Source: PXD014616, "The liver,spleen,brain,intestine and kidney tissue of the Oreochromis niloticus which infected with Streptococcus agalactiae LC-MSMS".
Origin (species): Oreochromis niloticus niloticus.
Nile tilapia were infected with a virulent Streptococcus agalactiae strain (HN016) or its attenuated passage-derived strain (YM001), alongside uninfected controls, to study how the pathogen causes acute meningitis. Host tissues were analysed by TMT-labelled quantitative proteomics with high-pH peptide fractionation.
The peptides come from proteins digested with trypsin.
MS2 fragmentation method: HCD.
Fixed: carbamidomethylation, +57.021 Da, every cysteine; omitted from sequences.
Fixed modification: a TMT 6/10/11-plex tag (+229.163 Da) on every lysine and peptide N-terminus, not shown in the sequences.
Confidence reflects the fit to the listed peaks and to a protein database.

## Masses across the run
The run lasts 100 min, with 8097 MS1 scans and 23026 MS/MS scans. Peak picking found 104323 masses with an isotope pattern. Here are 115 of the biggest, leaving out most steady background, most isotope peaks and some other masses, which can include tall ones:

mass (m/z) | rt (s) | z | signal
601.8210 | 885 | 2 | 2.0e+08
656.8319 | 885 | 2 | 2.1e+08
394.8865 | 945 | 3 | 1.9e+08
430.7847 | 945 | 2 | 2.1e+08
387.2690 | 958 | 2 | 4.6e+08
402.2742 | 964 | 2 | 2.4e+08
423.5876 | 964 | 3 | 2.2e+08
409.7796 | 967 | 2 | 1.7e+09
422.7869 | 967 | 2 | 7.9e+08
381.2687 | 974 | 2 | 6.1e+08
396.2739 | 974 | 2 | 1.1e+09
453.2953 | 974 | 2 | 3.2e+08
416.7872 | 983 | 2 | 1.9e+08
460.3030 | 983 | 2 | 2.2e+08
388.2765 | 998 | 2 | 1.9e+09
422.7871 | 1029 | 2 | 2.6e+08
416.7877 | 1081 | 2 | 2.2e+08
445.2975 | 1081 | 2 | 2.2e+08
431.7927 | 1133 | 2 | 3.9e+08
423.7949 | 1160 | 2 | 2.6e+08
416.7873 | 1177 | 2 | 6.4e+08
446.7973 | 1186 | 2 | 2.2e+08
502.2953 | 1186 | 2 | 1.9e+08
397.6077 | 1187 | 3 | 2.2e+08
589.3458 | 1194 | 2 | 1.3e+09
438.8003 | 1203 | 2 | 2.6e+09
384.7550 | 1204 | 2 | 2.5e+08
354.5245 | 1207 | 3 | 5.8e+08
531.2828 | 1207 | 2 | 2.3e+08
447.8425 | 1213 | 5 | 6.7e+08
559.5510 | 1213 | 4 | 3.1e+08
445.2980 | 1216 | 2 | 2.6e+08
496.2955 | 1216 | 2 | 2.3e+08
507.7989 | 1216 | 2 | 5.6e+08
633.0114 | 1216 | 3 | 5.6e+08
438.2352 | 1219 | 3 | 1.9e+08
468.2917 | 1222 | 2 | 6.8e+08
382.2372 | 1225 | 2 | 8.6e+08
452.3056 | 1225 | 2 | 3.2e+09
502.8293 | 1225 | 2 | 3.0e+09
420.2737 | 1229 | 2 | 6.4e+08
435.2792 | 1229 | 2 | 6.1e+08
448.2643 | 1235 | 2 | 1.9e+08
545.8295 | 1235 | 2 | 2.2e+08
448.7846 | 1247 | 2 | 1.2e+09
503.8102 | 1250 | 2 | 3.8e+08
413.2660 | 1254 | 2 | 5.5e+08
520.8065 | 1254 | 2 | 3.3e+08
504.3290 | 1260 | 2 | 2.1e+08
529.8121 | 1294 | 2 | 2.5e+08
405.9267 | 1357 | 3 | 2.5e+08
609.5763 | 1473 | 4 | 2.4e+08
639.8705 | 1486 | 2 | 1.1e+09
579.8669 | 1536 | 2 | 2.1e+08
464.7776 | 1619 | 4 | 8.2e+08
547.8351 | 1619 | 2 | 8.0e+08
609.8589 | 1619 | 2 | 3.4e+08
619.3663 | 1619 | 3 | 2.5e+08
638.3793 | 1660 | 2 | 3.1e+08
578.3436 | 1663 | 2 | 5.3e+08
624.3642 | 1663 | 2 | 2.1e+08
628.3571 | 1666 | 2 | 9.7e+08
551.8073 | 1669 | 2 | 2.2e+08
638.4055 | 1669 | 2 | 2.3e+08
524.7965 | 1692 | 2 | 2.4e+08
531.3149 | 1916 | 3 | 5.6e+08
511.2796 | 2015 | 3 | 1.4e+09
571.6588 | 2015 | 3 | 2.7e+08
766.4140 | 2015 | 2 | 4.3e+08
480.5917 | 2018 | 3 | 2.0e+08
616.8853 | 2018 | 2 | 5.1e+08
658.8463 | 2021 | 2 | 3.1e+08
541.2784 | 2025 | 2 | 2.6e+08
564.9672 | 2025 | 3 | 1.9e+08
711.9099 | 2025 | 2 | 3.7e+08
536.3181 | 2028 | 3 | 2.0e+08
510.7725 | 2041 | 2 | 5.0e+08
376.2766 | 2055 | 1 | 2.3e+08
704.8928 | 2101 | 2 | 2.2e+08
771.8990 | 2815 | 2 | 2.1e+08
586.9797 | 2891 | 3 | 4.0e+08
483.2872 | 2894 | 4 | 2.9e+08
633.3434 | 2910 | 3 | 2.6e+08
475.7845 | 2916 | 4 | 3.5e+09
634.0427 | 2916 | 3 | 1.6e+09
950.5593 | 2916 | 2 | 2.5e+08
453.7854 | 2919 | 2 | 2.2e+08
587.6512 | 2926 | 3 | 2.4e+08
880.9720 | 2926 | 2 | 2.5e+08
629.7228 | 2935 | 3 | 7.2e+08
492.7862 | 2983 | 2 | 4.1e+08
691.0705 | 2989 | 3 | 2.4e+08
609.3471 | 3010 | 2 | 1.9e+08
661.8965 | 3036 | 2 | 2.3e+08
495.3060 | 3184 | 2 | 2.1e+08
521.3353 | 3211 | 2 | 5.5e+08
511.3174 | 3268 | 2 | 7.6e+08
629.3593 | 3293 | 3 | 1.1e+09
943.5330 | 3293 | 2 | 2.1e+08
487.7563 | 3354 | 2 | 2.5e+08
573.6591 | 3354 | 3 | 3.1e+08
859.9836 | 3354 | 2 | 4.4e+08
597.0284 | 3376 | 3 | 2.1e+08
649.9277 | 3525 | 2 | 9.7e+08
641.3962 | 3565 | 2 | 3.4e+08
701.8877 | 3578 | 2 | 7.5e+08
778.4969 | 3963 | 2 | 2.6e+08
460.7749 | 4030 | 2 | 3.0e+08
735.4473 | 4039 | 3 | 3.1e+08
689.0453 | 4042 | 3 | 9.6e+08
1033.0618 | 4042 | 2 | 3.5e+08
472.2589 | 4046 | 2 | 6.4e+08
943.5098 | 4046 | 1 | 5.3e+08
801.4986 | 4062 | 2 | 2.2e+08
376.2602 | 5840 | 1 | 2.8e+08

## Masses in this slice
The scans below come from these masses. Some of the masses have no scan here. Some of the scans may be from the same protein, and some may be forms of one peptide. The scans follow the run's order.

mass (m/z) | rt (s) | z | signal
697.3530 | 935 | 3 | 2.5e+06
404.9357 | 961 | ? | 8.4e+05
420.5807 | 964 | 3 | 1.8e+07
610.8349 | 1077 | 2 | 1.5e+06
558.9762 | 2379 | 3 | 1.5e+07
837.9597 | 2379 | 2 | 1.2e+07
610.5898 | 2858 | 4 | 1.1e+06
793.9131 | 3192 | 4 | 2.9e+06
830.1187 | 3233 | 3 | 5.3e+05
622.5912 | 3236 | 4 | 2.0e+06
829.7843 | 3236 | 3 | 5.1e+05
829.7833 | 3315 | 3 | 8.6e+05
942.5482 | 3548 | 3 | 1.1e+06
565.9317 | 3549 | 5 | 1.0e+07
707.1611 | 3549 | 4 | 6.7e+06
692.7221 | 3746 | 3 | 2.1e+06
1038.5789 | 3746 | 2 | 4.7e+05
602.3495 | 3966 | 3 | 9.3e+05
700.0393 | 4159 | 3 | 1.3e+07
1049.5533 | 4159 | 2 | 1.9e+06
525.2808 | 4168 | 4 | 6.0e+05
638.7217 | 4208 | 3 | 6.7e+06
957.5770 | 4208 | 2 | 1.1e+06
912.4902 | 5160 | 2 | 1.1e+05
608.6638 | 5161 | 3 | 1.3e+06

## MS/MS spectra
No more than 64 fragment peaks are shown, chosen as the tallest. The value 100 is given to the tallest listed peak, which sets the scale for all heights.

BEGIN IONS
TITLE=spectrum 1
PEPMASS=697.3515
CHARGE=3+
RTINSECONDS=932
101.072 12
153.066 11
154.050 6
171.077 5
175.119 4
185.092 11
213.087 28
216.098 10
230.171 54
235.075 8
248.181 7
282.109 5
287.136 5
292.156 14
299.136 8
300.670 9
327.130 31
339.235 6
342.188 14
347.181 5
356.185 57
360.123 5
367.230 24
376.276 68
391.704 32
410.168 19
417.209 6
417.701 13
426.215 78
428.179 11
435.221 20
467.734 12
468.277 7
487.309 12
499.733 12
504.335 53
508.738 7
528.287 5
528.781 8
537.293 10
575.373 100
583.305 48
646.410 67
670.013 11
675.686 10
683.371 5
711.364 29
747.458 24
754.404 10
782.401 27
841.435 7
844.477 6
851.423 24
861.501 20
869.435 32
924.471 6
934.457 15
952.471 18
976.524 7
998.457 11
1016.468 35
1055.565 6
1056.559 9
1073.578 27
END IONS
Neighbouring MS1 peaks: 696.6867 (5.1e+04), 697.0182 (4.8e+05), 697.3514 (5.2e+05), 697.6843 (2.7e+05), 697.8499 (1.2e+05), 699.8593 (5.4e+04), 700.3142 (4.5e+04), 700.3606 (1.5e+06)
Likeliest peptide: HTDQASM[Oxidation]PDNTAAQK via the M+1 peak (confidence 99%)
Identified fragments:
- 101.072: imm(Q)
- 185.092: int PD-28
- 213.087: int PD
- 216.098: int NT
- 230.171: intact tag
- 235.075: int SM[Oxidation]
- 287.136: int QAS
- 292.156: b3^2
- 327.130: int PDN
- 339.235: a1
- 347.181: b4-18^2
- 356.185: b4^2
- 360.123: int M[Oxidation]PD
- 367.230: b1
- 376.276: y1
- 391.704: b5^2
- 426.215: b6-18^2
- 428.179: int PDNT
- 435.221: b6^2
- 468.277: b2
- 487.309: y2-17
- 499.733: b7-18^2
- 504.335: y2
- 508.738: b7^2
- 528.287: y8-18^2
- 528.781: y8-17^2
- 537.293: y8^2
- 575.373: y3
- 583.305: b3
- 646.410: y4
- 675.686: precursor-64^3
- 683.371: a4
- 711.364: b4
- 747.458: y5
- 754.404: a5
- 782.401: b5
- 841.435: a6
- 844.477: y6-17
- 851.423: b6-18
- 861.501: y6
- 869.435: b6
- 952.471: b7-64
- 976.524: y7
- 998.457: b7-18
- 1016.468: b7
- 1055.565: y8-18
- 1056.559: y8-17
- 1073.578: y8

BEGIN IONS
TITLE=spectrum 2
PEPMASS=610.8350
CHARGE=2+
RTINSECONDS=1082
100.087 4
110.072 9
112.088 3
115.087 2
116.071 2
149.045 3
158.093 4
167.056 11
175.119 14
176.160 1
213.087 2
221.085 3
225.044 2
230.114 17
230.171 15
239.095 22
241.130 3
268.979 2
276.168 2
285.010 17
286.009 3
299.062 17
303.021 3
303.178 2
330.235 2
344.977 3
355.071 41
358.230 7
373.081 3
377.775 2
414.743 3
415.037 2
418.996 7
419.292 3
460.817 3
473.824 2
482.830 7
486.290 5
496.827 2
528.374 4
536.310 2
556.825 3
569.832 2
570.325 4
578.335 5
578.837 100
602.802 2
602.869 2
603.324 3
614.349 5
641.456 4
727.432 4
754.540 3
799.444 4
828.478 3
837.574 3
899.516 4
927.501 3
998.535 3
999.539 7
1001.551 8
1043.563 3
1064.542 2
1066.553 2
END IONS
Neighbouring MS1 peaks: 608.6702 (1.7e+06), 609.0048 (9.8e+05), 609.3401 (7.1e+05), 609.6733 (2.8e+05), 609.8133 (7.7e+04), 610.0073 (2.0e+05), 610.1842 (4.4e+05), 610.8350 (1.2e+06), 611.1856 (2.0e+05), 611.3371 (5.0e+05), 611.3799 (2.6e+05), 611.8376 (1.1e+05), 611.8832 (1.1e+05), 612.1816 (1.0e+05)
Likeliest peptide: QQQLTAM[Oxidation]R (confidence 90%)
Identified fragments:
- 112.088: imm(R-17)
- 158.093: y1-17
- 175.119: y1
- 230.171: intact tag
- 330.235: a1
- 358.230: b1
- 486.290: b2
- 578.837: precursor-64^2
- 614.349: b3
- 727.432: b4
- 799.444: y7-64
- 828.478: b5
- 899.516: b6

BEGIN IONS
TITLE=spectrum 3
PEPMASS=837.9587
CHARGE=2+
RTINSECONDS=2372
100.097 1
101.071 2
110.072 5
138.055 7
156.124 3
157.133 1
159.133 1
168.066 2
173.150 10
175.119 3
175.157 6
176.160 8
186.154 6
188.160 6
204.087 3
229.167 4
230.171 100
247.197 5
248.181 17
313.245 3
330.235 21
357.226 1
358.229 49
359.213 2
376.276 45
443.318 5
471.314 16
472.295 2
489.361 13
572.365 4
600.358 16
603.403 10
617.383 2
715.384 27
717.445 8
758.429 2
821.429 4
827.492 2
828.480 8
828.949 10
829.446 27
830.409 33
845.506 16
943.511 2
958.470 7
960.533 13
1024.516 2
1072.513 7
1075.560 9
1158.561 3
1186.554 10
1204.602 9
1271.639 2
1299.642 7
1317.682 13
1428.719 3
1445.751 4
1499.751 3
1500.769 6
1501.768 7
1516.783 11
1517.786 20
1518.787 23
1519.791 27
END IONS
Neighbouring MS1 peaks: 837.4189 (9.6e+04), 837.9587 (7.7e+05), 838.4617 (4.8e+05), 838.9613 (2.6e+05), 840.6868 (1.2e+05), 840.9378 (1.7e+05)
Likeliest peptide: QLEDDQNNLK (confidence 99%)
Identified fragments:
- 101.071: imm(Q)
- 230.171: intact tag
- 330.235: a1
- 358.229: b1
- 376.276: y1
- 443.318: a2
- 471.314: b2
- 489.361: y2
- 572.365: a3
- 600.358: b3
- 603.403: y3
- 715.384: b4
- 717.445: y4
- 828.480: y5-17
- 828.949: precursor-18^2
- 829.446: precursor-17^2
- 830.409: b5
- 845.506: y5
- 943.511: y6-17
- 958.470: b6
- 960.533: y6
- 1072.513: b7
- 1075.560: y7
- 1158.561: a8
- 1186.554: b8
- 1204.602: y8
- 1271.639: a9
- 1299.642: b9
- 1317.682: y9

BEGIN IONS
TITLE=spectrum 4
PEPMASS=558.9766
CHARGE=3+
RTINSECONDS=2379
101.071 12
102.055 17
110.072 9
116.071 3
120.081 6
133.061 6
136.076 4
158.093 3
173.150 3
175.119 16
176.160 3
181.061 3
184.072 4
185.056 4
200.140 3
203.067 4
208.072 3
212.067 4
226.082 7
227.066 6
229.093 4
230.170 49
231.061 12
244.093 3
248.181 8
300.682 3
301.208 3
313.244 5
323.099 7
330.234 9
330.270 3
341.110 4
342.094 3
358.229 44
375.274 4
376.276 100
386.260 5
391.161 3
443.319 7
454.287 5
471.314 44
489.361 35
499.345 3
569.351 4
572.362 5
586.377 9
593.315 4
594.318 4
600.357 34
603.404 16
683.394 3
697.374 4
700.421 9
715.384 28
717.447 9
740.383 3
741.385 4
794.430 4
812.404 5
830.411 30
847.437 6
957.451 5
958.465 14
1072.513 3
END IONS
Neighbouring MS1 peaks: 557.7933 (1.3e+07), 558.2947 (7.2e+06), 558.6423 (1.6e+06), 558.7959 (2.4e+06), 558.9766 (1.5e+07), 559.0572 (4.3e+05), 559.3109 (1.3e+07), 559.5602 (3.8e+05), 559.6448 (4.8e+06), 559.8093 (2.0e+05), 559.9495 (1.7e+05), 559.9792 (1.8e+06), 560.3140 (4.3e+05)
Same neutral mass as scan 3, in a different charge state and at about the same time. Shared peaks include that scan's b4, b5, b6, b7, y1, y2, y3 and y4.
Likeliest peptide: QLEDDQNNLK (confidence 99%)
Identified fragments:
- 101.071: imm(Q)
- 102.055: imm(E)
- 203.067: int DD-28
- 229.093: int NN
- 230.170: intact tag
- 231.061: int DD
- 244.093: int DQ
- 330.234: a1
- 358.229: b1
- 376.276: y1
- 443.319: a2
- 454.287: b2-17
- 471.314: b2
- 489.361: y2
- 572.362: a3
- 586.377: y3-17
- 600.357: b3
- 603.404: y3
- 697.374: b4-18
- 700.421: y4-17
- 715.384: b4
- 717.447: y4
- 812.404: b5-18
- 830.411: b5
- 958.465: b6
- 1072.513: b7

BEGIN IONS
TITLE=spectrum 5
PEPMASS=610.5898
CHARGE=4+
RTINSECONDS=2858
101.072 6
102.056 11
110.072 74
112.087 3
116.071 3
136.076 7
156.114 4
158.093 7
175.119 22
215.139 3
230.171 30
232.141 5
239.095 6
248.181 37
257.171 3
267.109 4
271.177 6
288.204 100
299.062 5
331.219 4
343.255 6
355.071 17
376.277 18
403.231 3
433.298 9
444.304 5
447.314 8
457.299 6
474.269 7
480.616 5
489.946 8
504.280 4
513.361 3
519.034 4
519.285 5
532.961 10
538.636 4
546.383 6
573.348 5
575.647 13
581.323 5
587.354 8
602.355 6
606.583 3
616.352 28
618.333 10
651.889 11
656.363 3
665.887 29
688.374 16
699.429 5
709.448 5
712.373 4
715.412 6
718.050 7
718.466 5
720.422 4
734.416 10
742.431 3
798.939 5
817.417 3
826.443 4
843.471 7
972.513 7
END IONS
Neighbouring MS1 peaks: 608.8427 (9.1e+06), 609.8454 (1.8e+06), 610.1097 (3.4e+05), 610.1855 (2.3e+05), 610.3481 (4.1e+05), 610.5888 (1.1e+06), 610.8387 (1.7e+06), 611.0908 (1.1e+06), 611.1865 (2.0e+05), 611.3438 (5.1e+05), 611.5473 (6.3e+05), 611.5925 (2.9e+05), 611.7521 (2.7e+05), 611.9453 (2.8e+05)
Likeliest peptide: TLEDEGKVHEQQLADLR (confidence 99%)
Identified fragments:
- 101.072: imm(Q)
- 102.056: imm(E)
- 110.072: imm(H)
- 112.087: imm(R-17)
- 158.093: y1-17
- 175.119: y1
- 230.171: intact tag
- 267.109: int HE
- 271.177: y2-17
- 288.204: y2
- 331.219: b1
- 403.231: y3
- 444.304: b2
- 474.269: y4
- 489.946: b9^3
- 532.961: b10^3
- 573.348: b3
- 575.647: b11^3
- 587.354: y5
- 616.352: b7^2
- 618.333: b12^3
- 665.887: b8^2
- 688.374: b4
- 715.412: y6
- 718.050: b15^3
- 734.416: b9^2
- 798.939: b10^2
- 817.417: b5
- 826.443: y7-17
- 843.471: y7
- 972.513: y8

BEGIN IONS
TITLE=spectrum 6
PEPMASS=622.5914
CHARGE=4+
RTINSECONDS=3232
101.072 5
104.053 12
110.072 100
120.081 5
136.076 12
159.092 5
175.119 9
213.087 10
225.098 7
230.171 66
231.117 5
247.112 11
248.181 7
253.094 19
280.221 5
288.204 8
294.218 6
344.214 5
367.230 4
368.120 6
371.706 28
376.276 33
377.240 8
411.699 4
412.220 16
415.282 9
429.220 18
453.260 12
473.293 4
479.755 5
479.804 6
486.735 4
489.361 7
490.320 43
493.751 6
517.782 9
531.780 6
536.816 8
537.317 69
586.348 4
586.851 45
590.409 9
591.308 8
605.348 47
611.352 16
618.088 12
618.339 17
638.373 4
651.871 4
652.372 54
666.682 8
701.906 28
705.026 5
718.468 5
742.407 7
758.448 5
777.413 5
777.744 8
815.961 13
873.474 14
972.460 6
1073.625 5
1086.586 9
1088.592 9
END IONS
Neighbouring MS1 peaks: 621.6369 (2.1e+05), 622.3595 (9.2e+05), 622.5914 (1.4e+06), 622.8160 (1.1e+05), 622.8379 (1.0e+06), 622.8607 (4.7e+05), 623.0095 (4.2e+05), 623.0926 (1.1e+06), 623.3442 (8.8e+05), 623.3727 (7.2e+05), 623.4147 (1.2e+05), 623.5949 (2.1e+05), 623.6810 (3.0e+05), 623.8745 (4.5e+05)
Likeliest peptide: KIEEDVMVLDDHN[Deamidated]NK (confidence 99%)
Identified fragments:
- 104.053: imm(M)
- 110.072: imm(H)
- 225.098: int DH-28
- 230.171: intact tag
- 231.117: int VM
- 253.094: int DH
- 294.218: b1^2
- 368.120: int DDH
- 371.706: y4^2
- 376.276: y1
- 415.282: b3^2
- 429.220: y5^2
- 473.293: y2-17
- 479.804: b4^2
- 486.735: y6^2
- 490.320: y2
- 537.317: b5^2
- 586.851: b6^2
- 605.348: y3
- 618.088: precursor-18^4
- 618.339: precursor-17^4
- 652.372: b7^2
- 666.682: b13^3
- 701.906: b8^2
- 742.407: y4
- 758.448: b9^2
- 815.961: b10^2
- 873.474: b11^2
- 972.460: y6
- 1073.625: b5

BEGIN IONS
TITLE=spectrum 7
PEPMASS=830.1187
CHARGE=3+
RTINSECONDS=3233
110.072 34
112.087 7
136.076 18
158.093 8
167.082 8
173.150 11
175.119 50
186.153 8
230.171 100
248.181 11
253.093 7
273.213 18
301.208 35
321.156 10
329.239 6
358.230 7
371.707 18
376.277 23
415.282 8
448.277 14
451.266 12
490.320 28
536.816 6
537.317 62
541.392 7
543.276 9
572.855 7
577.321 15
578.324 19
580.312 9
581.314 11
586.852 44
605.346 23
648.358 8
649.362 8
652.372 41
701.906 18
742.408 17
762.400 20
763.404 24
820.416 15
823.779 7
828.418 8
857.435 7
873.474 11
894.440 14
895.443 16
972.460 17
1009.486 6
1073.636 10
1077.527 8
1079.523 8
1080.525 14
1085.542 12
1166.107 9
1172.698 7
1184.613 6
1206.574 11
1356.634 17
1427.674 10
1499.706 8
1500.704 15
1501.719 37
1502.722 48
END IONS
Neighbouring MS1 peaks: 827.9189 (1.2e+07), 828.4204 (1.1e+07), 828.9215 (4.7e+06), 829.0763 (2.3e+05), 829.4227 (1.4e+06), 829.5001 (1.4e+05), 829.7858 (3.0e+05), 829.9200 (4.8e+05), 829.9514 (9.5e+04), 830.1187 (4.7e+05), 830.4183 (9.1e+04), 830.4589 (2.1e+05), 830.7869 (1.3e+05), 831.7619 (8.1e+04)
Likeliest peptide: KIEEDVMVLDDHN[Deamidated]NK via the M+1 peak (confidence 90%)
Identified fragments:
- 110.072: imm(H)
- 230.171: intact tag
- 371.707: y4^2
- 376.277: y1
- 415.282: b3^2
- 490.320: y2
- 537.317: b5^2
- 543.276: y7^2
- 586.852: b6^2
- 605.346: y3
- 652.372: b7^2
- 701.906: b8^2
- 742.408: y4
- 823.779: precursor-18^3
- 857.435: y5
- 873.474: b11^2
- 972.460: y6
- 1073.636: b5
- 1085.542: y7
- 1172.698: b6
- 1184.613: y8

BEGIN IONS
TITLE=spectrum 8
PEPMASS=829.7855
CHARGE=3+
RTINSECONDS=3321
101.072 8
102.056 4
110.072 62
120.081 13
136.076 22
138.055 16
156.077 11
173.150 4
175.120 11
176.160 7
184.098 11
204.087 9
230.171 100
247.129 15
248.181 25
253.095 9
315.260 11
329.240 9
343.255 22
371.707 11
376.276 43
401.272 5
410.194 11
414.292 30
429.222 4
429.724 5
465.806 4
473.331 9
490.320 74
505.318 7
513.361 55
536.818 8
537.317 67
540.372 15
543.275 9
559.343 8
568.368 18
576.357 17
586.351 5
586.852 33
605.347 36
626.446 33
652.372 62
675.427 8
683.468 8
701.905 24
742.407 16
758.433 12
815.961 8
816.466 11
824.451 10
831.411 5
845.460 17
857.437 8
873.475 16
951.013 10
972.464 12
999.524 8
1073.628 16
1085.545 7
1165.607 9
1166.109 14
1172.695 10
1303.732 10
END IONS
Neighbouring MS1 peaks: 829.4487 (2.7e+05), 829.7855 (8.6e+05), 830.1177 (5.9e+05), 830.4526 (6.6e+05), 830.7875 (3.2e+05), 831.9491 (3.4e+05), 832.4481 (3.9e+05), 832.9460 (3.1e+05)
The same neutral mass as scan 6, at another charge. Recurring here: that scan's b11^2, y1, y2, y3, y4, y4^2, y5^2 and y6.
Likeliest peptide: KIEEDVMVLDDHN[Deamidated]NK (confidence 98%)
Identified fragments:
- 102.056: imm(E)
- 110.072: imm(H)
- 230.171: intact tag
- 253.095: int DH
- 371.707: y4^2
- 376.276: y1
- 429.222: y5^2
- 490.320: y2
- 537.317: b5^2
- 543.275: y7^2
- 586.852: b6^2
- 605.347: y3
- 652.372: b7^2
- 701.905: b8^2
- 742.407: y4
- 815.961: b10^2
- 816.466: b10^2+i
- 857.437: y5
- 873.475: b11^2
- 972.464: y6
- 999.524: b13^2
- 1073.628: b5
- 1085.545: y7
- 1172.695: b6
- 1303.732: b7

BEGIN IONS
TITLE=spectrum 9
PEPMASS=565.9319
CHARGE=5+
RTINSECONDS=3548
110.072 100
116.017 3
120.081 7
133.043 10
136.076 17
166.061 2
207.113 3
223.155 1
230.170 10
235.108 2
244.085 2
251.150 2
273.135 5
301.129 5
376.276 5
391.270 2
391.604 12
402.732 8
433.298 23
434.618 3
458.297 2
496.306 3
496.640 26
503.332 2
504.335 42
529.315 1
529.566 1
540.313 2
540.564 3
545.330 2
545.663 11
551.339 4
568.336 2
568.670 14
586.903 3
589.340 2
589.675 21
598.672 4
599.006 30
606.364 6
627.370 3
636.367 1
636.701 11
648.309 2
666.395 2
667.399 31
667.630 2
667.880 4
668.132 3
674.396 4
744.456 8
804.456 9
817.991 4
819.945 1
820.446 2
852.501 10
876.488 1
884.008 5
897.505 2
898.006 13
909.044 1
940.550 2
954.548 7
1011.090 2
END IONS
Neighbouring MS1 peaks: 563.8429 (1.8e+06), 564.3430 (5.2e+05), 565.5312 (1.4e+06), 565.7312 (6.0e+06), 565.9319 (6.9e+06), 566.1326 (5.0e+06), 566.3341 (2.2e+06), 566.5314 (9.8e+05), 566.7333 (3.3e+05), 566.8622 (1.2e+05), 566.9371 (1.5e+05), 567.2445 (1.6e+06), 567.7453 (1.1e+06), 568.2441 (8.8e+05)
Likeliest peptide: KLKDEADFCIIHYAGK via the M+1 peak (confidence 99%)
Identified fragments:
- 110.072: imm(H)
- 120.081: imm(F)
- 133.043: imm(C(cam))
- 136.076: imm(Y)
- 207.113: int YA-28
- 223.155: int IH-28
- 230.170: intact tag
- 235.108: int YA
- 251.150: int IH
- 273.135: int HY-28
- 301.129: int HY
- 376.276: y1
- 391.604: b4^3
- 402.732: y5^2
- 433.298: y2
- 434.618: b5^3
- 458.297: b6^3
- 496.640: b7^3
- 504.335: y3
- 545.663: b8^3
- 586.903: b4^2
- 599.006: b9^3
- 636.701: b10^3
- 667.399: y4
- 674.396: b11^3
- 744.456: b7^2
- 804.456: y5
- 817.991: b8^2
- 898.006: b9^2
- 954.548: b10^2
- 1011.090: b11^2

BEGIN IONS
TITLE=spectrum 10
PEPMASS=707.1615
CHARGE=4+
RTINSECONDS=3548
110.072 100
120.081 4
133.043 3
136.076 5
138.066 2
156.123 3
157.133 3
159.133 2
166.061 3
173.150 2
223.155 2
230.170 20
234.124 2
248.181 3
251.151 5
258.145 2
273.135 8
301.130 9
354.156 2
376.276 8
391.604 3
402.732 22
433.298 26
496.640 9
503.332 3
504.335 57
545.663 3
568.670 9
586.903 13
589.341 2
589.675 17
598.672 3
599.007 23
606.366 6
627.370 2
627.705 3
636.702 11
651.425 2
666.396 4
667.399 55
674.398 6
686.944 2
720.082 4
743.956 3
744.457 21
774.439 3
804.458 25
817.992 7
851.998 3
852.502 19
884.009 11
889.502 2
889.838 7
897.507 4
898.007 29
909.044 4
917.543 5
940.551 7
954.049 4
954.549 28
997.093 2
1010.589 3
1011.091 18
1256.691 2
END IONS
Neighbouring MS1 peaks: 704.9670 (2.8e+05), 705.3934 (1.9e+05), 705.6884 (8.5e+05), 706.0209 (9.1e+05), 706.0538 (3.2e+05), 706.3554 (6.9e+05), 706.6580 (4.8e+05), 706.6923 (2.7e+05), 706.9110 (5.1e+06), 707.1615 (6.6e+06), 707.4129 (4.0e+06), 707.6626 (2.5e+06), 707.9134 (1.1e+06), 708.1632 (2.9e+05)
Likeliest peptide: KLKDEADFCIIHYAGK via the M+1 peak (confidence 99%)
Identified fragments:
- 110.072: imm(H)
- 120.081: imm(F)
- 133.043: imm(C(cam))
- 136.076: imm(Y)
- 223.155: int IH-28
- 230.170: intact tag
- 251.151: int IH
- 273.135: int HY-28
- 301.130: int HY
- 376.276: y1
- 391.604: b4^3
- 402.732: y5^2
- 433.298: y2
- 496.640: b7^3
- 504.335: y3
- 545.663: b8^3
- 586.903: b4^2
- 599.007: b9^3
- 636.702: b10^3
- 651.425: b5^2
- 667.399: y4
- 674.398: b11^3
- 686.944: b6^2
- 720.082: b12^3
- 744.457: b7^2
- 774.439: b13^3
- 804.458: y5
- 817.992: b8^2
- 889.502: b9-17^2
- 898.007: b9^2
- 917.543: y6
- 954.549: b10^2
- 1011.091: b11^2

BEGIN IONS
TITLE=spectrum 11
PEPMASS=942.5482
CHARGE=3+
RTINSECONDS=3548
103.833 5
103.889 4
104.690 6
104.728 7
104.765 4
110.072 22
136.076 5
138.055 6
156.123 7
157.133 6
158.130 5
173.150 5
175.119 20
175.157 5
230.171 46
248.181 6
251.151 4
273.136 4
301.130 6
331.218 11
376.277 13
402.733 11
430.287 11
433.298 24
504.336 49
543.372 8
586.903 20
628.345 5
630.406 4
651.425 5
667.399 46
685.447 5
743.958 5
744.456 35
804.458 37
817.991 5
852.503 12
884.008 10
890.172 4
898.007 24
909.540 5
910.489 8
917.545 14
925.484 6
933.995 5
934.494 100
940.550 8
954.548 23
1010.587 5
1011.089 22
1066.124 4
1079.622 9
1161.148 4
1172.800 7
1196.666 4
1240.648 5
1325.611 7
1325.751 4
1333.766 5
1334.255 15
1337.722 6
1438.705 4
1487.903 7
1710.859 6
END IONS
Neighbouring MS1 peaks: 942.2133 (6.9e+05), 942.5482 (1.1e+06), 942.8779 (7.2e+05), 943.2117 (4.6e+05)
Likeliest peptide: KLKDEADFCIIHYAGK via the M+1 peak (confidence 99%)
Identified fragments:
- 110.072: imm(H)
- 136.076: imm(Y)
- 230.171: intact tag
- 251.151: int IH
- 273.136: int HY-28
- 301.130: int HY
- 376.277: y1
- 402.733: y5^2
- 433.298: y2
- 504.336: y3
- 586.903: b4^2
- 651.425: b5^2
- 667.399: y4
- 744.456: b7^2
- 804.458: y5
- 817.991: b8^2
- 898.007: b9^2
- 917.545: y6
- 954.548: b10^2
- 1011.089: b11^2
- 1079.622: b12^2
- 1161.148: b13^2
- 1172.800: b4
- 1196.666: b14^2
- 1337.722: y9
- 1487.903: b7

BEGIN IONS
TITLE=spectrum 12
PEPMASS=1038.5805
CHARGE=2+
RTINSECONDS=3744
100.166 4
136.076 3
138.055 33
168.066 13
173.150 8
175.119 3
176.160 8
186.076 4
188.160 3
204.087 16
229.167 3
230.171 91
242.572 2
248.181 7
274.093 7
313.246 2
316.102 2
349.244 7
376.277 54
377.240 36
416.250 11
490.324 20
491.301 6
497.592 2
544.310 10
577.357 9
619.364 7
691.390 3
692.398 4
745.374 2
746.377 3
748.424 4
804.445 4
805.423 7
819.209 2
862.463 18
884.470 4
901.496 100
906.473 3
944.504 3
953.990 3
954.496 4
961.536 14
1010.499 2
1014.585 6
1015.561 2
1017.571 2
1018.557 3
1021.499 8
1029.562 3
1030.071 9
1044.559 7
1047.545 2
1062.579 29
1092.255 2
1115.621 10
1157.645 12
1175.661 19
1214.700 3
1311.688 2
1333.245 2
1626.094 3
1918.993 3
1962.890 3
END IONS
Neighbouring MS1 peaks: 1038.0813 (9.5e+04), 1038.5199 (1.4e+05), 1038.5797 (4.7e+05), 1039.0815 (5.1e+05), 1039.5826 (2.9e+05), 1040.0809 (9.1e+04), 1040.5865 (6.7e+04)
Likeliest peptide: FLSNGNVTIPGQQDK (confidence 99%)
Identified fragments:
- 230.171: intact tag
- 349.244: a1
- 376.277: y1
- 377.240: b1
- 490.324: b2
- 491.301: y2
- 577.357: b3
- 619.364: y3
- 691.390: b4
- 748.424: b5
- 804.445: y5
- 862.463: b6
- 884.470: y6-17
- 901.496: y6
- 944.504: b7-17
- 961.536: b7
- 1014.585: y7
- 1029.562: precursor-18^2
- 1030.071: precursor-17^2
- 1044.559: b8-18
- 1062.579: b8
- 1115.621: y8
- 1157.645: b9-18
- 1175.661: b9
- 1214.700: y9

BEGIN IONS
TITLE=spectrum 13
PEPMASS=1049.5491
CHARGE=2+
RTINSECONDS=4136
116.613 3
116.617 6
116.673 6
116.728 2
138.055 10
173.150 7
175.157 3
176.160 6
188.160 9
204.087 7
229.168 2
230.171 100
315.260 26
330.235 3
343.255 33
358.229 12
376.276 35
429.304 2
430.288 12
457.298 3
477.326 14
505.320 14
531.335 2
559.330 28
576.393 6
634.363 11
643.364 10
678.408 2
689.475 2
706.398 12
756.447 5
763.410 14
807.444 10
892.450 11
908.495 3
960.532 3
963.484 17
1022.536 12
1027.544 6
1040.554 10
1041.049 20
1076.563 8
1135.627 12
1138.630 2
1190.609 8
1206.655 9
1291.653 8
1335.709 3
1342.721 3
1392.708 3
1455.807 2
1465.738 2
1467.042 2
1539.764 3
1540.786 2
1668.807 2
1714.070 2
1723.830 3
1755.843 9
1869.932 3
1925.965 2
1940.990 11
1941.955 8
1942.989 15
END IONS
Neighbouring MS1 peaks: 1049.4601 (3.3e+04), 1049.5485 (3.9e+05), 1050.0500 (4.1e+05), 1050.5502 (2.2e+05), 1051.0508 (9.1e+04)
Likeliest peptide: ISEFTTNLAEEEEK (confidence 99%)
Identified fragments:
- 230.171: intact tag
- 315.260: a1
- 343.255: b1
- 376.276: y1
- 430.288: b2
- 505.320: y2
- 531.335: a3
- 559.330: b3
- 634.363: y3
- 678.408: a4
- 706.398: b4
- 763.410: y4
- 807.444: b5
- 892.450: y5
- 908.495: b6
- 963.484: y6
- 1022.536: b7
- 1040.554: precursor-18^2
- 1041.049: precursor-17^2
- 1076.563: y7
- 1135.627: b8
- 1190.609: y8
- 1206.655: b9
- 1291.653: y9
- 1335.709: b10
- 1392.708: y10
- 1539.764: y11
- 1668.807: y12
- 1755.843: y13

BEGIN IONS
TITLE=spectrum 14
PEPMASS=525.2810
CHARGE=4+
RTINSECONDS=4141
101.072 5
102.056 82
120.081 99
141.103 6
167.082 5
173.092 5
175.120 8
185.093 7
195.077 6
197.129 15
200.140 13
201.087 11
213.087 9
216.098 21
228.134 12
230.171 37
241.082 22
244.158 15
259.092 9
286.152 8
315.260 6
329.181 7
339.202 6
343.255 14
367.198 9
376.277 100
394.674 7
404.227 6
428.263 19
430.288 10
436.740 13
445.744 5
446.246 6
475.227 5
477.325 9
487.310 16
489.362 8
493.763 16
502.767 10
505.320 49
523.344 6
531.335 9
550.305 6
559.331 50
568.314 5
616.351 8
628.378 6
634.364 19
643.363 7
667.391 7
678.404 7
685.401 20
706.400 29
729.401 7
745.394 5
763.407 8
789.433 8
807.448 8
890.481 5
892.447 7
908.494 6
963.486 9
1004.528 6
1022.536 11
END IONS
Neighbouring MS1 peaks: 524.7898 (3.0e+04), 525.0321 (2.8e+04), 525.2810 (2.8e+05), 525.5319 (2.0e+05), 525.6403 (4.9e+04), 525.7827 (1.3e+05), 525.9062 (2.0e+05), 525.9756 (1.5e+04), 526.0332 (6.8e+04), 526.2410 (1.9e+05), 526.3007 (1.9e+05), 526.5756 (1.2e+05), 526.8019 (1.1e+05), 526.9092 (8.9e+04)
Same neutral mass as scan 13, at another charge and at about the same time. The peaks in common include that scan's b6, b7, y1, y2, y3, y4, y5 and y6.
Likeliest peptide: ISEFTTNLAEEEEK (confidence 99%)
Identified fragments:
- 102.056: imm(E)
- 120.081: imm(F)
- 173.092: int AE-28
- 200.140: int NL-28
- 201.087: int AE
- 216.098: int TN
- 228.134: int NL
- 230.171: intact tag
- 241.082: int EE-18
- 244.158: y2-18^2
- 259.092: int EE
- 315.260: a1
- 329.181: int TNL
- 343.255: b1
- 376.277: y1
- 430.288: b2
- 487.310: y2-18
- 505.320: y2
- 531.335: a3
- 559.331: b3
- 616.351: y3-18
- 634.364: y3
- 678.404: a4
- 706.400: b4
- 745.394: y4-18
- 763.407: y4
- 789.433: b5-18
- 807.448: b5
- 890.481: b6-18
- 892.447: y5
- 908.494: b6
- 963.486: y6
- 1004.528: b7-18
- 1022.536: b7

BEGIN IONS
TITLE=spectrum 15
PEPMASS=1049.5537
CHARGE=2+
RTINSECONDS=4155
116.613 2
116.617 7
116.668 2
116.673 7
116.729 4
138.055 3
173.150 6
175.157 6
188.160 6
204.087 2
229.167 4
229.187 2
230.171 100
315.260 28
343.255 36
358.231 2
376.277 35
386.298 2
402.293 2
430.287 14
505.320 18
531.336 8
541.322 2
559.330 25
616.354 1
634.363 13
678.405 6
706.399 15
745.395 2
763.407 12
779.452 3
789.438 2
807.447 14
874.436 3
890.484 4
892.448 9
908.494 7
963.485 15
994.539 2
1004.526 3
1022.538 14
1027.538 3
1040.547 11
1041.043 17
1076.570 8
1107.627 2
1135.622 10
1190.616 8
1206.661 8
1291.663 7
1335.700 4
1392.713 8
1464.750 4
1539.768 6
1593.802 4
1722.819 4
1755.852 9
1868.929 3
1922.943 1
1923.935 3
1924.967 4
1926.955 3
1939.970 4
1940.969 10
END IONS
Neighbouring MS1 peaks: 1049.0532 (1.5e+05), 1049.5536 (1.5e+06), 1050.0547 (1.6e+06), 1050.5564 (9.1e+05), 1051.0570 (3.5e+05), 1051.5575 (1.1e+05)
The same neutral mass as scan 14, in a different charge state and at about the same time. Recurring here: that scan's b6, b7, y1, y2, y3, y4, y5 and y6.
Likeliest peptide: ISEFTTNLAEEEEK (confidence 99%)
Identified fragments:
- 230.171: intact tag
- 315.260: a1
- 343.255: b1
- 376.277: y1
- 402.293: a2
- 430.287: b2
- 505.320: y2
- 531.336: a3
- 541.322: b3-18
- 559.330: b3
- 616.354: y3-18
- 634.363: y3
- 678.405: a4
- 706.399: b4
- 745.395: y4-18
- 763.407: y4
- 779.452: a5
- 789.438: b5-18
- 807.447: b5
- 874.436: y5-18
- 890.484: b6-18
- 892.448: y5
- 908.494: b6
- 963.485: y6
- 994.539: a7
- 1004.526: b7-18
- 1022.538: b7
- 1040.547: precursor-18^2
- 1041.043: precursor-17^2
- 1076.570: y7
- 1107.627: a8
- 1135.622: b8
- 1190.616: y8
- 1206.661: b9
- 1291.663: y9
- 1335.700: b10
- 1392.713: y10
- 1464.750: b11
- 1539.768: y11
- 1593.802: b12
- 1722.819: b13
- 1755.852: y13

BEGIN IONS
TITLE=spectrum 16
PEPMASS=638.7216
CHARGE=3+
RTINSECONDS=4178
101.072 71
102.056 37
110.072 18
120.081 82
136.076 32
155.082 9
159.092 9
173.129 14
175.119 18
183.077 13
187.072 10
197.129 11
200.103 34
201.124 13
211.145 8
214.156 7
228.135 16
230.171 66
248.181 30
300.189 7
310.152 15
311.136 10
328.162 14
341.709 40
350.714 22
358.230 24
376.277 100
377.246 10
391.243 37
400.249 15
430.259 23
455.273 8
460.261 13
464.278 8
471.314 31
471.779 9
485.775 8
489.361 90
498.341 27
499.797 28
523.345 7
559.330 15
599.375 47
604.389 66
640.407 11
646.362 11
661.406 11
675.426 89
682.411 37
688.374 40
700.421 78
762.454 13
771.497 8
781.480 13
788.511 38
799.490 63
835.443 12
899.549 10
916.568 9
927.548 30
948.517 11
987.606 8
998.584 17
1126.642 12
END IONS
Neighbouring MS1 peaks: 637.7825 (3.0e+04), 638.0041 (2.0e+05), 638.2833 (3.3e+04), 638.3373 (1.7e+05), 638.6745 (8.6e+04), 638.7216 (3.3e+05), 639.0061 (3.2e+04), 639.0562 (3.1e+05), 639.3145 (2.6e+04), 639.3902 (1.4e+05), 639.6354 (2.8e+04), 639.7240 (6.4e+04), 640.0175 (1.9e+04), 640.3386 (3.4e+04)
Likeliest peptide: QLQTVQAQLADLK (confidence 99%)
Identified fragments:
- 101.072: imm(Q)
- 173.129: int TV-28
- 187.072: int AD
- 200.103: int QA
- 201.124: int TV
- 228.135: int VQ
- 230.171: intact tag
- 328.162: int QAQ
- 358.230: b1
- 376.277: y1
- 471.314: b2
- 489.361: y2
- 599.375: b3
- 604.389: y3
- 675.426: y4
- 682.411: b4-18
- 700.421: b4
- 771.497: a5
- 781.480: b5-18
- 788.511: y5
- 799.490: b5
- 899.549: y6-17
- 916.568: y6
- 927.548: b6
- 987.606: y7
- 998.584: b7
- 1126.642: b8

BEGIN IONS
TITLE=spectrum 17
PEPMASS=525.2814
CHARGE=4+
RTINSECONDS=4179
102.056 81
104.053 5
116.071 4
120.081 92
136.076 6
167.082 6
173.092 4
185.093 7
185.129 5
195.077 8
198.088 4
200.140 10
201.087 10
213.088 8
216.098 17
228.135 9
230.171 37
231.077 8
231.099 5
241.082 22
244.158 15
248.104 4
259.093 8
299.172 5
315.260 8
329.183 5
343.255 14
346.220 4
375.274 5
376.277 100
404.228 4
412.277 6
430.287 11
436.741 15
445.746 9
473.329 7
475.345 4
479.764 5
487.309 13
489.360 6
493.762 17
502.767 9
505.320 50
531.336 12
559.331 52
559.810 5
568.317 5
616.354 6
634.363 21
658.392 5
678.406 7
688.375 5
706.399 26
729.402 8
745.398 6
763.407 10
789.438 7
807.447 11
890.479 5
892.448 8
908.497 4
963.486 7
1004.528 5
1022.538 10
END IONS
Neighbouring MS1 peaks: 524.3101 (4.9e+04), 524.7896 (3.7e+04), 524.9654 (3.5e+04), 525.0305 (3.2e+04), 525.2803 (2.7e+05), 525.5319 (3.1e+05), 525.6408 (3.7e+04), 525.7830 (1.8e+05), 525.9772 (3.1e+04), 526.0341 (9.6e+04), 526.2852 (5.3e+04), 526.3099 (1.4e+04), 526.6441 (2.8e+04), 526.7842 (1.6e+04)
Same precursor as scan 14. The peaks in common include that scan's b6, b7, y1, y2, y3, y4, y5 and y6.
Likeliest peptide: ISEFTTNLAEEEEK (confidence 99%)
Identified fragments:
- 102.056: imm(E)
- 120.081: imm(F)
- 173.092: int AE-28
- 185.129: int LA
- 198.088: int TN-18
- 200.140: int NL-28
- 201.087: int AE
- 216.098: int TN
- 228.135: int NL
- 230.171: intact tag
- 231.099: int EE-28
- 241.082: int EE-18
- 244.158: y2-18^2
- 259.093: int EE
- 299.172: int NLA
- 315.260: a1
- 329.183: int TNL
- 343.255: b1
- 376.277: y1
- 412.277: b2-18
- 430.287: b2
- 487.309: y2-18
- 505.320: y2
- 531.336: a3
- 559.331: b3
- 616.354: y3-18
- 634.363: y3
- 678.406: a4
- 706.399: b4
- 745.398: y4-18
- 763.407: y4
- 789.438: b5-18
- 807.447: b5
- 890.479: b6-18
- 892.448: y5
- 908.497: b6
- 963.486: y6
- 1004.528: b7-18
- 1022.538: b7

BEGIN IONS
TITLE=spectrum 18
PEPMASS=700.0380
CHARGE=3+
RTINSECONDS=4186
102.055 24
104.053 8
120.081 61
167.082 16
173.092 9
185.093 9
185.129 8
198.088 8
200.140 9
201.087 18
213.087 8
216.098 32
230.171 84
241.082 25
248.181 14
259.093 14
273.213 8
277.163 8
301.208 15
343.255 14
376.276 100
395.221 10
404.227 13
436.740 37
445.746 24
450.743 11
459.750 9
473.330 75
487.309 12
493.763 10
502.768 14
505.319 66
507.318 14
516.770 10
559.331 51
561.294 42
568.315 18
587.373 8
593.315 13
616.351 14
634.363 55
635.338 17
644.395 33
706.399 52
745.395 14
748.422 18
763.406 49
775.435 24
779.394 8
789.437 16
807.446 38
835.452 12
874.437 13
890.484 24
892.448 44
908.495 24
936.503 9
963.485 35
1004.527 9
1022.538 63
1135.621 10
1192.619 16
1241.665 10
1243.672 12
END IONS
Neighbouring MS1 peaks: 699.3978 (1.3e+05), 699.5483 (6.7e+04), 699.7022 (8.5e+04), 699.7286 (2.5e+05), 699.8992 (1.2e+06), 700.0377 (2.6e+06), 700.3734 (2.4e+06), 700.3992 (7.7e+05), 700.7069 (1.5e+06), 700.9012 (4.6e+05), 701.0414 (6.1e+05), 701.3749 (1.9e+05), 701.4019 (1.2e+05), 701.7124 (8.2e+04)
The same neutral mass as scan 15, in a different charge state. The peaks in common include scan 15's b7, b8, y1, y2, y3, y4, y5 and y6.
Likeliest peptide: ISEFTTNLAEEEEK (confidence 99%)
Identified fragments:
- 102.055: imm(E)
- 120.081: imm(F)
- 173.092: int AE-28
- 185.129: int LA
- 198.088: int TN-18
- 201.087: int AE
- 216.098: int TN
- 230.171: intact tag
- 241.082: int EE-18
- 259.093: int EE
- 343.255: b1
- 376.276: y1
- 487.309: y2-18
- 505.319: y2
- 559.331: b3
- 616.351: y3-18
- 634.363: y3
- 706.399: b4
- 745.395: y4-18
- 763.406: y4
- 789.437: b5-18
- 807.446: b5
- 874.437: y5-18
- 890.484: b6-18
- 892.448: y5
- 908.495: b6
- 963.485: y6
- 1004.527: b7-18
- 1022.538: b7
- 1135.621: b8

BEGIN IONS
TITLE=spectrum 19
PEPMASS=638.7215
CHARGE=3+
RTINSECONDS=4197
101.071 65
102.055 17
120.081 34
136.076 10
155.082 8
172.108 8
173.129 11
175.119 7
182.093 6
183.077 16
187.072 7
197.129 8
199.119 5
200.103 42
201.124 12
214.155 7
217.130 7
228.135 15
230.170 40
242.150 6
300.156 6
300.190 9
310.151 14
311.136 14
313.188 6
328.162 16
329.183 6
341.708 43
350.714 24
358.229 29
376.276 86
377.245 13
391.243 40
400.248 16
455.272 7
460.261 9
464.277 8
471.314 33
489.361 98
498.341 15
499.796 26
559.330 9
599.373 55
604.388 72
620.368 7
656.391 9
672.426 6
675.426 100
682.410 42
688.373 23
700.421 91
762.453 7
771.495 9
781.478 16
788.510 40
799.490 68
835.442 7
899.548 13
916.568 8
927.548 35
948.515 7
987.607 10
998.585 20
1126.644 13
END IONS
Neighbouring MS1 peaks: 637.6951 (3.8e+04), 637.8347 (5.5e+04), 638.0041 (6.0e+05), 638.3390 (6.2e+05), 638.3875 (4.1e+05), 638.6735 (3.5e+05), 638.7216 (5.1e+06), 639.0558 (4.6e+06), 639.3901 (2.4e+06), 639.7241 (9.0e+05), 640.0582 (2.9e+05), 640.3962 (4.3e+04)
Same precursor as scan 16 and at about the same time. Shared peaks include scan 16's b8, y1, y2, y3, y4, y5, y6 and y7.
Likeliest peptide: QLQTVQAQLADLK (confidence 99%)
Identified fragments:
- 101.071: imm(Q)
- 172.108: int QA-28
- 173.129: int TV-28
- 187.072: int AD
- 200.103: int QA
- 201.124: int TV
- 214.155: int LQ-28
- 228.135: int VQ
- 230.170: intact tag
- 242.150: int LQ
- 300.156: int LAD
- 313.188: int AQL
- 328.162: int QAQ
- 329.183: int QTV
- 358.229: b1
- 376.276: y1
- 471.314: b2
- 489.361: y2
- 599.373: b3
- 604.388: y3
- 672.426: a4
- 675.426: y4
- 682.410: b4-18
- 700.421: b4
- 771.495: a5
- 781.478: b5-18
- 788.510: y5
- 799.490: b5
- 899.548: y6-17
- 916.568: y6
- 927.548: b6
- 987.607: y7
- 998.585: b7
- 1126.644: b8

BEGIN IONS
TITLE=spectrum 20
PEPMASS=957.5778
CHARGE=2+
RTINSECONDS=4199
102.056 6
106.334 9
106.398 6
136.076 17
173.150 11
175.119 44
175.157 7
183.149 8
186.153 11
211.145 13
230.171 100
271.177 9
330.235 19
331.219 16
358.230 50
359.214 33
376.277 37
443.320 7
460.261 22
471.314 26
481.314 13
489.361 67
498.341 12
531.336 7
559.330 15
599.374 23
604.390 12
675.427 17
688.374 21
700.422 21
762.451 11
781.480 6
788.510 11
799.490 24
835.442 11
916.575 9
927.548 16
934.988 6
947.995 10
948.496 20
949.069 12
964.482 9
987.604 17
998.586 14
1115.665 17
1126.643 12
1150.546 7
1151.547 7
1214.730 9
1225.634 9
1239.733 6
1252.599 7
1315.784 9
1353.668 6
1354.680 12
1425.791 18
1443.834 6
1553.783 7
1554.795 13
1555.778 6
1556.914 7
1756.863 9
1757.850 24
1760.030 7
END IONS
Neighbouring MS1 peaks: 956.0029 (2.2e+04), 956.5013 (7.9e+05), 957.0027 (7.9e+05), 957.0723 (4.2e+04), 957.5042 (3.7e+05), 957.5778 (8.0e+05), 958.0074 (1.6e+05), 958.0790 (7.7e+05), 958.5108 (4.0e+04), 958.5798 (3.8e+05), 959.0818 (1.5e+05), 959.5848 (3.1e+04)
Same neutral mass as scan 19, at another charge and at about the same time. Recurring here: scan 19's b8, y1, y2, y3, y4, y5, y6 and y7.
Likeliest peptide: QLQTVQAQLADLK (confidence 99%)
Identified fragments:
- 230.171: intact tag
- 330.235: a1
- 358.230: b1
- 376.277: y1
- 443.320: a2
- 471.314: b2
- 489.361: y2
- 599.374: b3
- 604.390: y3
- 675.427: y4
- 700.422: b4
- 781.480: b5-18
- 788.510: y5
- 799.490: b5
- 916.575: y6
- 927.548: b6
- 949.069: precursor-17^2
- 987.604: y7
- 998.586: b7
- 1115.665: y8
- 1126.643: b8
- 1214.730: y9
- 1239.733: b9
- 1315.784: y10
- 1425.791: b11
- 1443.834: y11
- 1556.914: y12
Probable co-eluting peptide: ETVEFEGETYPLIR [z=2] - y1 175.119, b2 460.261, y4 498.341, b3 559.330, b4 688.374, y6 762.451, b5 835.442, b6 964.482, b8 1150.546, y11 1353.668, y13 1553.783

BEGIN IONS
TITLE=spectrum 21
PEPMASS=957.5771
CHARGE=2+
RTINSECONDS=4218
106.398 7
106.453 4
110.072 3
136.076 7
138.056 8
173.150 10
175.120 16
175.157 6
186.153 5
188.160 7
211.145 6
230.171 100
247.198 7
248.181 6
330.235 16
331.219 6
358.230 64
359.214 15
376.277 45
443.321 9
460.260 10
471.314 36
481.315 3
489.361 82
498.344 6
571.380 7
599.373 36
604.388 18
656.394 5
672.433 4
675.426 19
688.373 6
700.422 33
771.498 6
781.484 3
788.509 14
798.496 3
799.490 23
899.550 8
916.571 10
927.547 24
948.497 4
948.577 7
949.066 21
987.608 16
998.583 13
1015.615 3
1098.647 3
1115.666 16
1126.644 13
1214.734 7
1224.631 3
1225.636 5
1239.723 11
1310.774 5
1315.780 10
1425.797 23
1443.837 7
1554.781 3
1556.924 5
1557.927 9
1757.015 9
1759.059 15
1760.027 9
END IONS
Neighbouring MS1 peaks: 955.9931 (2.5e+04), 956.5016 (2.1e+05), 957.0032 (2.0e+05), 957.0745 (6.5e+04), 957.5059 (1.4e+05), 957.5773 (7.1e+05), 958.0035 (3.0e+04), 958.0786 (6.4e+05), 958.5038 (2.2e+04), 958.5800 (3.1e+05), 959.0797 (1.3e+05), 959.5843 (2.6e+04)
Same precursor as scan 20 and at about the same time. Recurring here: scan 20's y5, y6, y7, y8, y9, y10, y11 and y12.
Likeliest peptide: QLQTVQAQLADLK (confidence 99%)
Identified fragments:
- 230.171: intact tag
- 330.235: a1
- 358.230: b1
- 376.277: y1
- 443.321: a2
- 471.314: b2
- 489.361: y2
- 571.380: a3
- 599.373: b3
- 604.388: y3
- 675.426: y4
- 700.422: b4
- 771.498: a5
- 781.484: b5-18
- 788.509: y5
- 799.490: b5
- 899.550: y6-17
- 916.571: y6
- 927.547: b6
- 948.577: precursor-18^2
- 949.066: precursor-17^2
- 987.608: y7
- 998.583: b7
- 1098.647: y8-17
- 1115.666: y8
- 1126.644: b8
- 1214.734: y9
- 1239.723: b9
- 1310.774: b10
- 1315.780: y10
- 1425.797: b11
- 1443.837: y11
- 1556.924: y12
- 1557.927: y12+i

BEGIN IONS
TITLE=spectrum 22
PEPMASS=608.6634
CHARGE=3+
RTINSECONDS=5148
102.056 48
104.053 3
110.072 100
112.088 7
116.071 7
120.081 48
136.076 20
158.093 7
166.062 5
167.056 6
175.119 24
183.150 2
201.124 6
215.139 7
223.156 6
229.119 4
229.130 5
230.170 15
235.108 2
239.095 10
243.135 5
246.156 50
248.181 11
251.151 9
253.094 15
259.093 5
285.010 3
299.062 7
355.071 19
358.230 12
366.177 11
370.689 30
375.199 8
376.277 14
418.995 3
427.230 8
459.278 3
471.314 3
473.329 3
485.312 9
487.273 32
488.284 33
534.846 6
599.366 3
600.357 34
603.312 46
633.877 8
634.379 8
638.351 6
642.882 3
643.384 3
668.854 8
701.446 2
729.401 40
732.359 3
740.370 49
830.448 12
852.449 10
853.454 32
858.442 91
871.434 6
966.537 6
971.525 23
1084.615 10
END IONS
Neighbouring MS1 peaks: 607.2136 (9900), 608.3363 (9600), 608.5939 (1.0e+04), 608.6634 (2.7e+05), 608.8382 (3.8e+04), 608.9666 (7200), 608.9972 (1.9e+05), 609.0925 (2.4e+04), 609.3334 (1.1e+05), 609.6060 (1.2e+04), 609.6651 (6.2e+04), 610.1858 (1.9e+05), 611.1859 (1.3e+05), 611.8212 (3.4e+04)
Likeliest peptide: QELEEILHDLEAR (confidence 99%)
Identified fragments:
- 102.056: imm(E)
- 110.072: imm(H)
- 112.088: imm(R-17)
- 158.093: y1-17
- 175.119: y1
- 201.124: int DL-28
- 215.139: int EL-28
- 223.156: int LH-28
- 229.119: int DL
- 229.130: y2-17
- 230.170: intact tag
- 243.135: int EL
- 246.156: y2
- 251.151: int LH
- 253.094: int HD
- 259.093: int EE
- 358.230: b1
- 366.177: int LHD
- 370.689: y6^2
- 375.199: y3
- 427.230: y7^2
- 459.278: a2
- 487.273: b2
- 488.284: y4
- 600.357: b3
- 603.312: y5
- 668.854: b9^2
- 729.401: b4
- 740.370: y6
- 830.448: a5
- 853.454: y7
- 858.442: b5
- 966.537: y8
- 971.525: b6
- 1084.615: b7

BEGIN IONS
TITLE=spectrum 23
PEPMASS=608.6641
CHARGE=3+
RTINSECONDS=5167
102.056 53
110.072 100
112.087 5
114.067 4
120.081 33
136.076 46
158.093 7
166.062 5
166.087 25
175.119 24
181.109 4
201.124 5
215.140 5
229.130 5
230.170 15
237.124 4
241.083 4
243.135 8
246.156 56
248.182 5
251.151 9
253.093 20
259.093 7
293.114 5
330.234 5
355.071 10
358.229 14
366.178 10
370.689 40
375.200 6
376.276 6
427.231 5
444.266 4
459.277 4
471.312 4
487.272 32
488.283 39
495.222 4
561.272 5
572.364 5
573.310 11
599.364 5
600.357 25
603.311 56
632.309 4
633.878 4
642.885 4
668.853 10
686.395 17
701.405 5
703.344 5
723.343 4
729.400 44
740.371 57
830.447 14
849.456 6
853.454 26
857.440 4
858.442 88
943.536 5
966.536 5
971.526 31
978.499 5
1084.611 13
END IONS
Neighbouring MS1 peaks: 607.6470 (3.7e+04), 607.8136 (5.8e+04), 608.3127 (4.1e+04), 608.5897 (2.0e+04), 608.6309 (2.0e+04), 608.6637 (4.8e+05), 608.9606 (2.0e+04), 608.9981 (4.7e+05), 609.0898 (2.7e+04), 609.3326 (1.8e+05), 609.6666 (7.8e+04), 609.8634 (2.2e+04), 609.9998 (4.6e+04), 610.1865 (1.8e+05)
The same precursor as scan 22 and at about the same time. The peaks in common include scan 22's y3, y4, y5, y6, y6^2, y7, y7^2 and y8.
Likeliest peptide: QELEEILHDLEAR (confidence 99%)
Identified fragments:
- 102.056: imm(E)
- 110.072: imm(H)
- 112.087: imm(R-17)
- 158.093: y1-17
- 175.119: y1
- 215.140: int EL-28
- 229.130: y2-17
- 230.170: intact tag
- 241.083: int EE-18
- 243.135: int EL
- 246.156: y2
- 251.151: int LH
- 253.093: int HD
- 259.093: int EE
- 330.234: a1
- 358.229: b1
- 366.178: int LHD
- 370.689: y6^2
- 375.200: y3
- 427.231: y7^2
- 459.277: a2
- 487.272: b2
- 488.283: y4
- 495.222: int HDLE
- 572.364: a3
- 600.357: b3
- 603.311: y5
- 668.853: b9^2
- 701.405: a4
- 723.343: y6-17
- 729.400: b4
- 740.371: y6
- 830.447: a5
- 853.454: y7
- 858.442: b5
- 943.536: a6
- 966.536: y8
- 971.526: b6
- 1084.611: b7

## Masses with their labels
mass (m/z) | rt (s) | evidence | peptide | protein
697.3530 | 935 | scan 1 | HTDQASM[Oxidation]PDNTAAQK via the M+1 peak | MYH9
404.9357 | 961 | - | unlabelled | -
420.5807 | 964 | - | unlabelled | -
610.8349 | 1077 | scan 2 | QQQLTAM[Oxidation]R | MYH9
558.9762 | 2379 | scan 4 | QLEDDQNNLK | MYH9
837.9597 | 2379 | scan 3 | QLEDDQNNLK | MYH9
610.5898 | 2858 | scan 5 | TLEDEGKVHEQQLADLR | MYH9
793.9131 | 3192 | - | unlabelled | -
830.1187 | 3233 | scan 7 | KIEEDVMVLDDHN[Deamidated]NK via the M+1 peak | MYH9
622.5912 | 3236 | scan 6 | KIEEDVMVLDDHN[Deamidated]NK | MYH9
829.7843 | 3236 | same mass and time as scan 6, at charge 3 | KIEEDVMVLDDHN[Deamidated]NK | MYH9
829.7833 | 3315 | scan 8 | KIEEDVMVLDDHN[Deamidated]NK | MYH9
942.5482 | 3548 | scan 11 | KLKDEADFCIIHYAGK via the M+1 peak | MYH9
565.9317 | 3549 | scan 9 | KLKDEADFCIIHYAGK via the M+1 peak | MYH9
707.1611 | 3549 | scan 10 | KLKDEADFCIIHYAGK via the M+1 peak | MYH9
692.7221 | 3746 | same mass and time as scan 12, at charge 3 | FLSNGNVTIPGQQDK | MYH9
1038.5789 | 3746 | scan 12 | FLSNGNVTIPGQQDK | MYH9
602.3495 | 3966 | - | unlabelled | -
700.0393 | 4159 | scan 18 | ISEFTTNLAEEEEK | MYH9
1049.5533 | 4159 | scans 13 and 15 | ISEFTTNLAEEEEK | MYH9
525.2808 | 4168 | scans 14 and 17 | ISEFTTNLAEEEEK | MYH9
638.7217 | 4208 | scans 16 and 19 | QLQTVQAQLADLK | MYH9
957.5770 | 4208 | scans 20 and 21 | QLQTVQAQLADLK | MYH9
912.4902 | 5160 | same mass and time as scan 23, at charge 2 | QELEEILHDLEAR | MYH9
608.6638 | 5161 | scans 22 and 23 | QELEEILHDLEAR | MYH9

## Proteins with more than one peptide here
- Scans 1, 2, 3, 4, 5, 6, 7, 8, 9, 10, 11, 12, 13, 14, 15, 16, 17, 18, 19, 20, 21, 22 and 23: 10 peptides of Myosin-9 (MYH9, A0A669EBV6). These scans cover residues 299-313, 356-370, 558-573, 830-837, 933-945, 997-1011, 1023-1036, 1194-1210, 1352-1361 and 1377-1389 of its 1971 residues.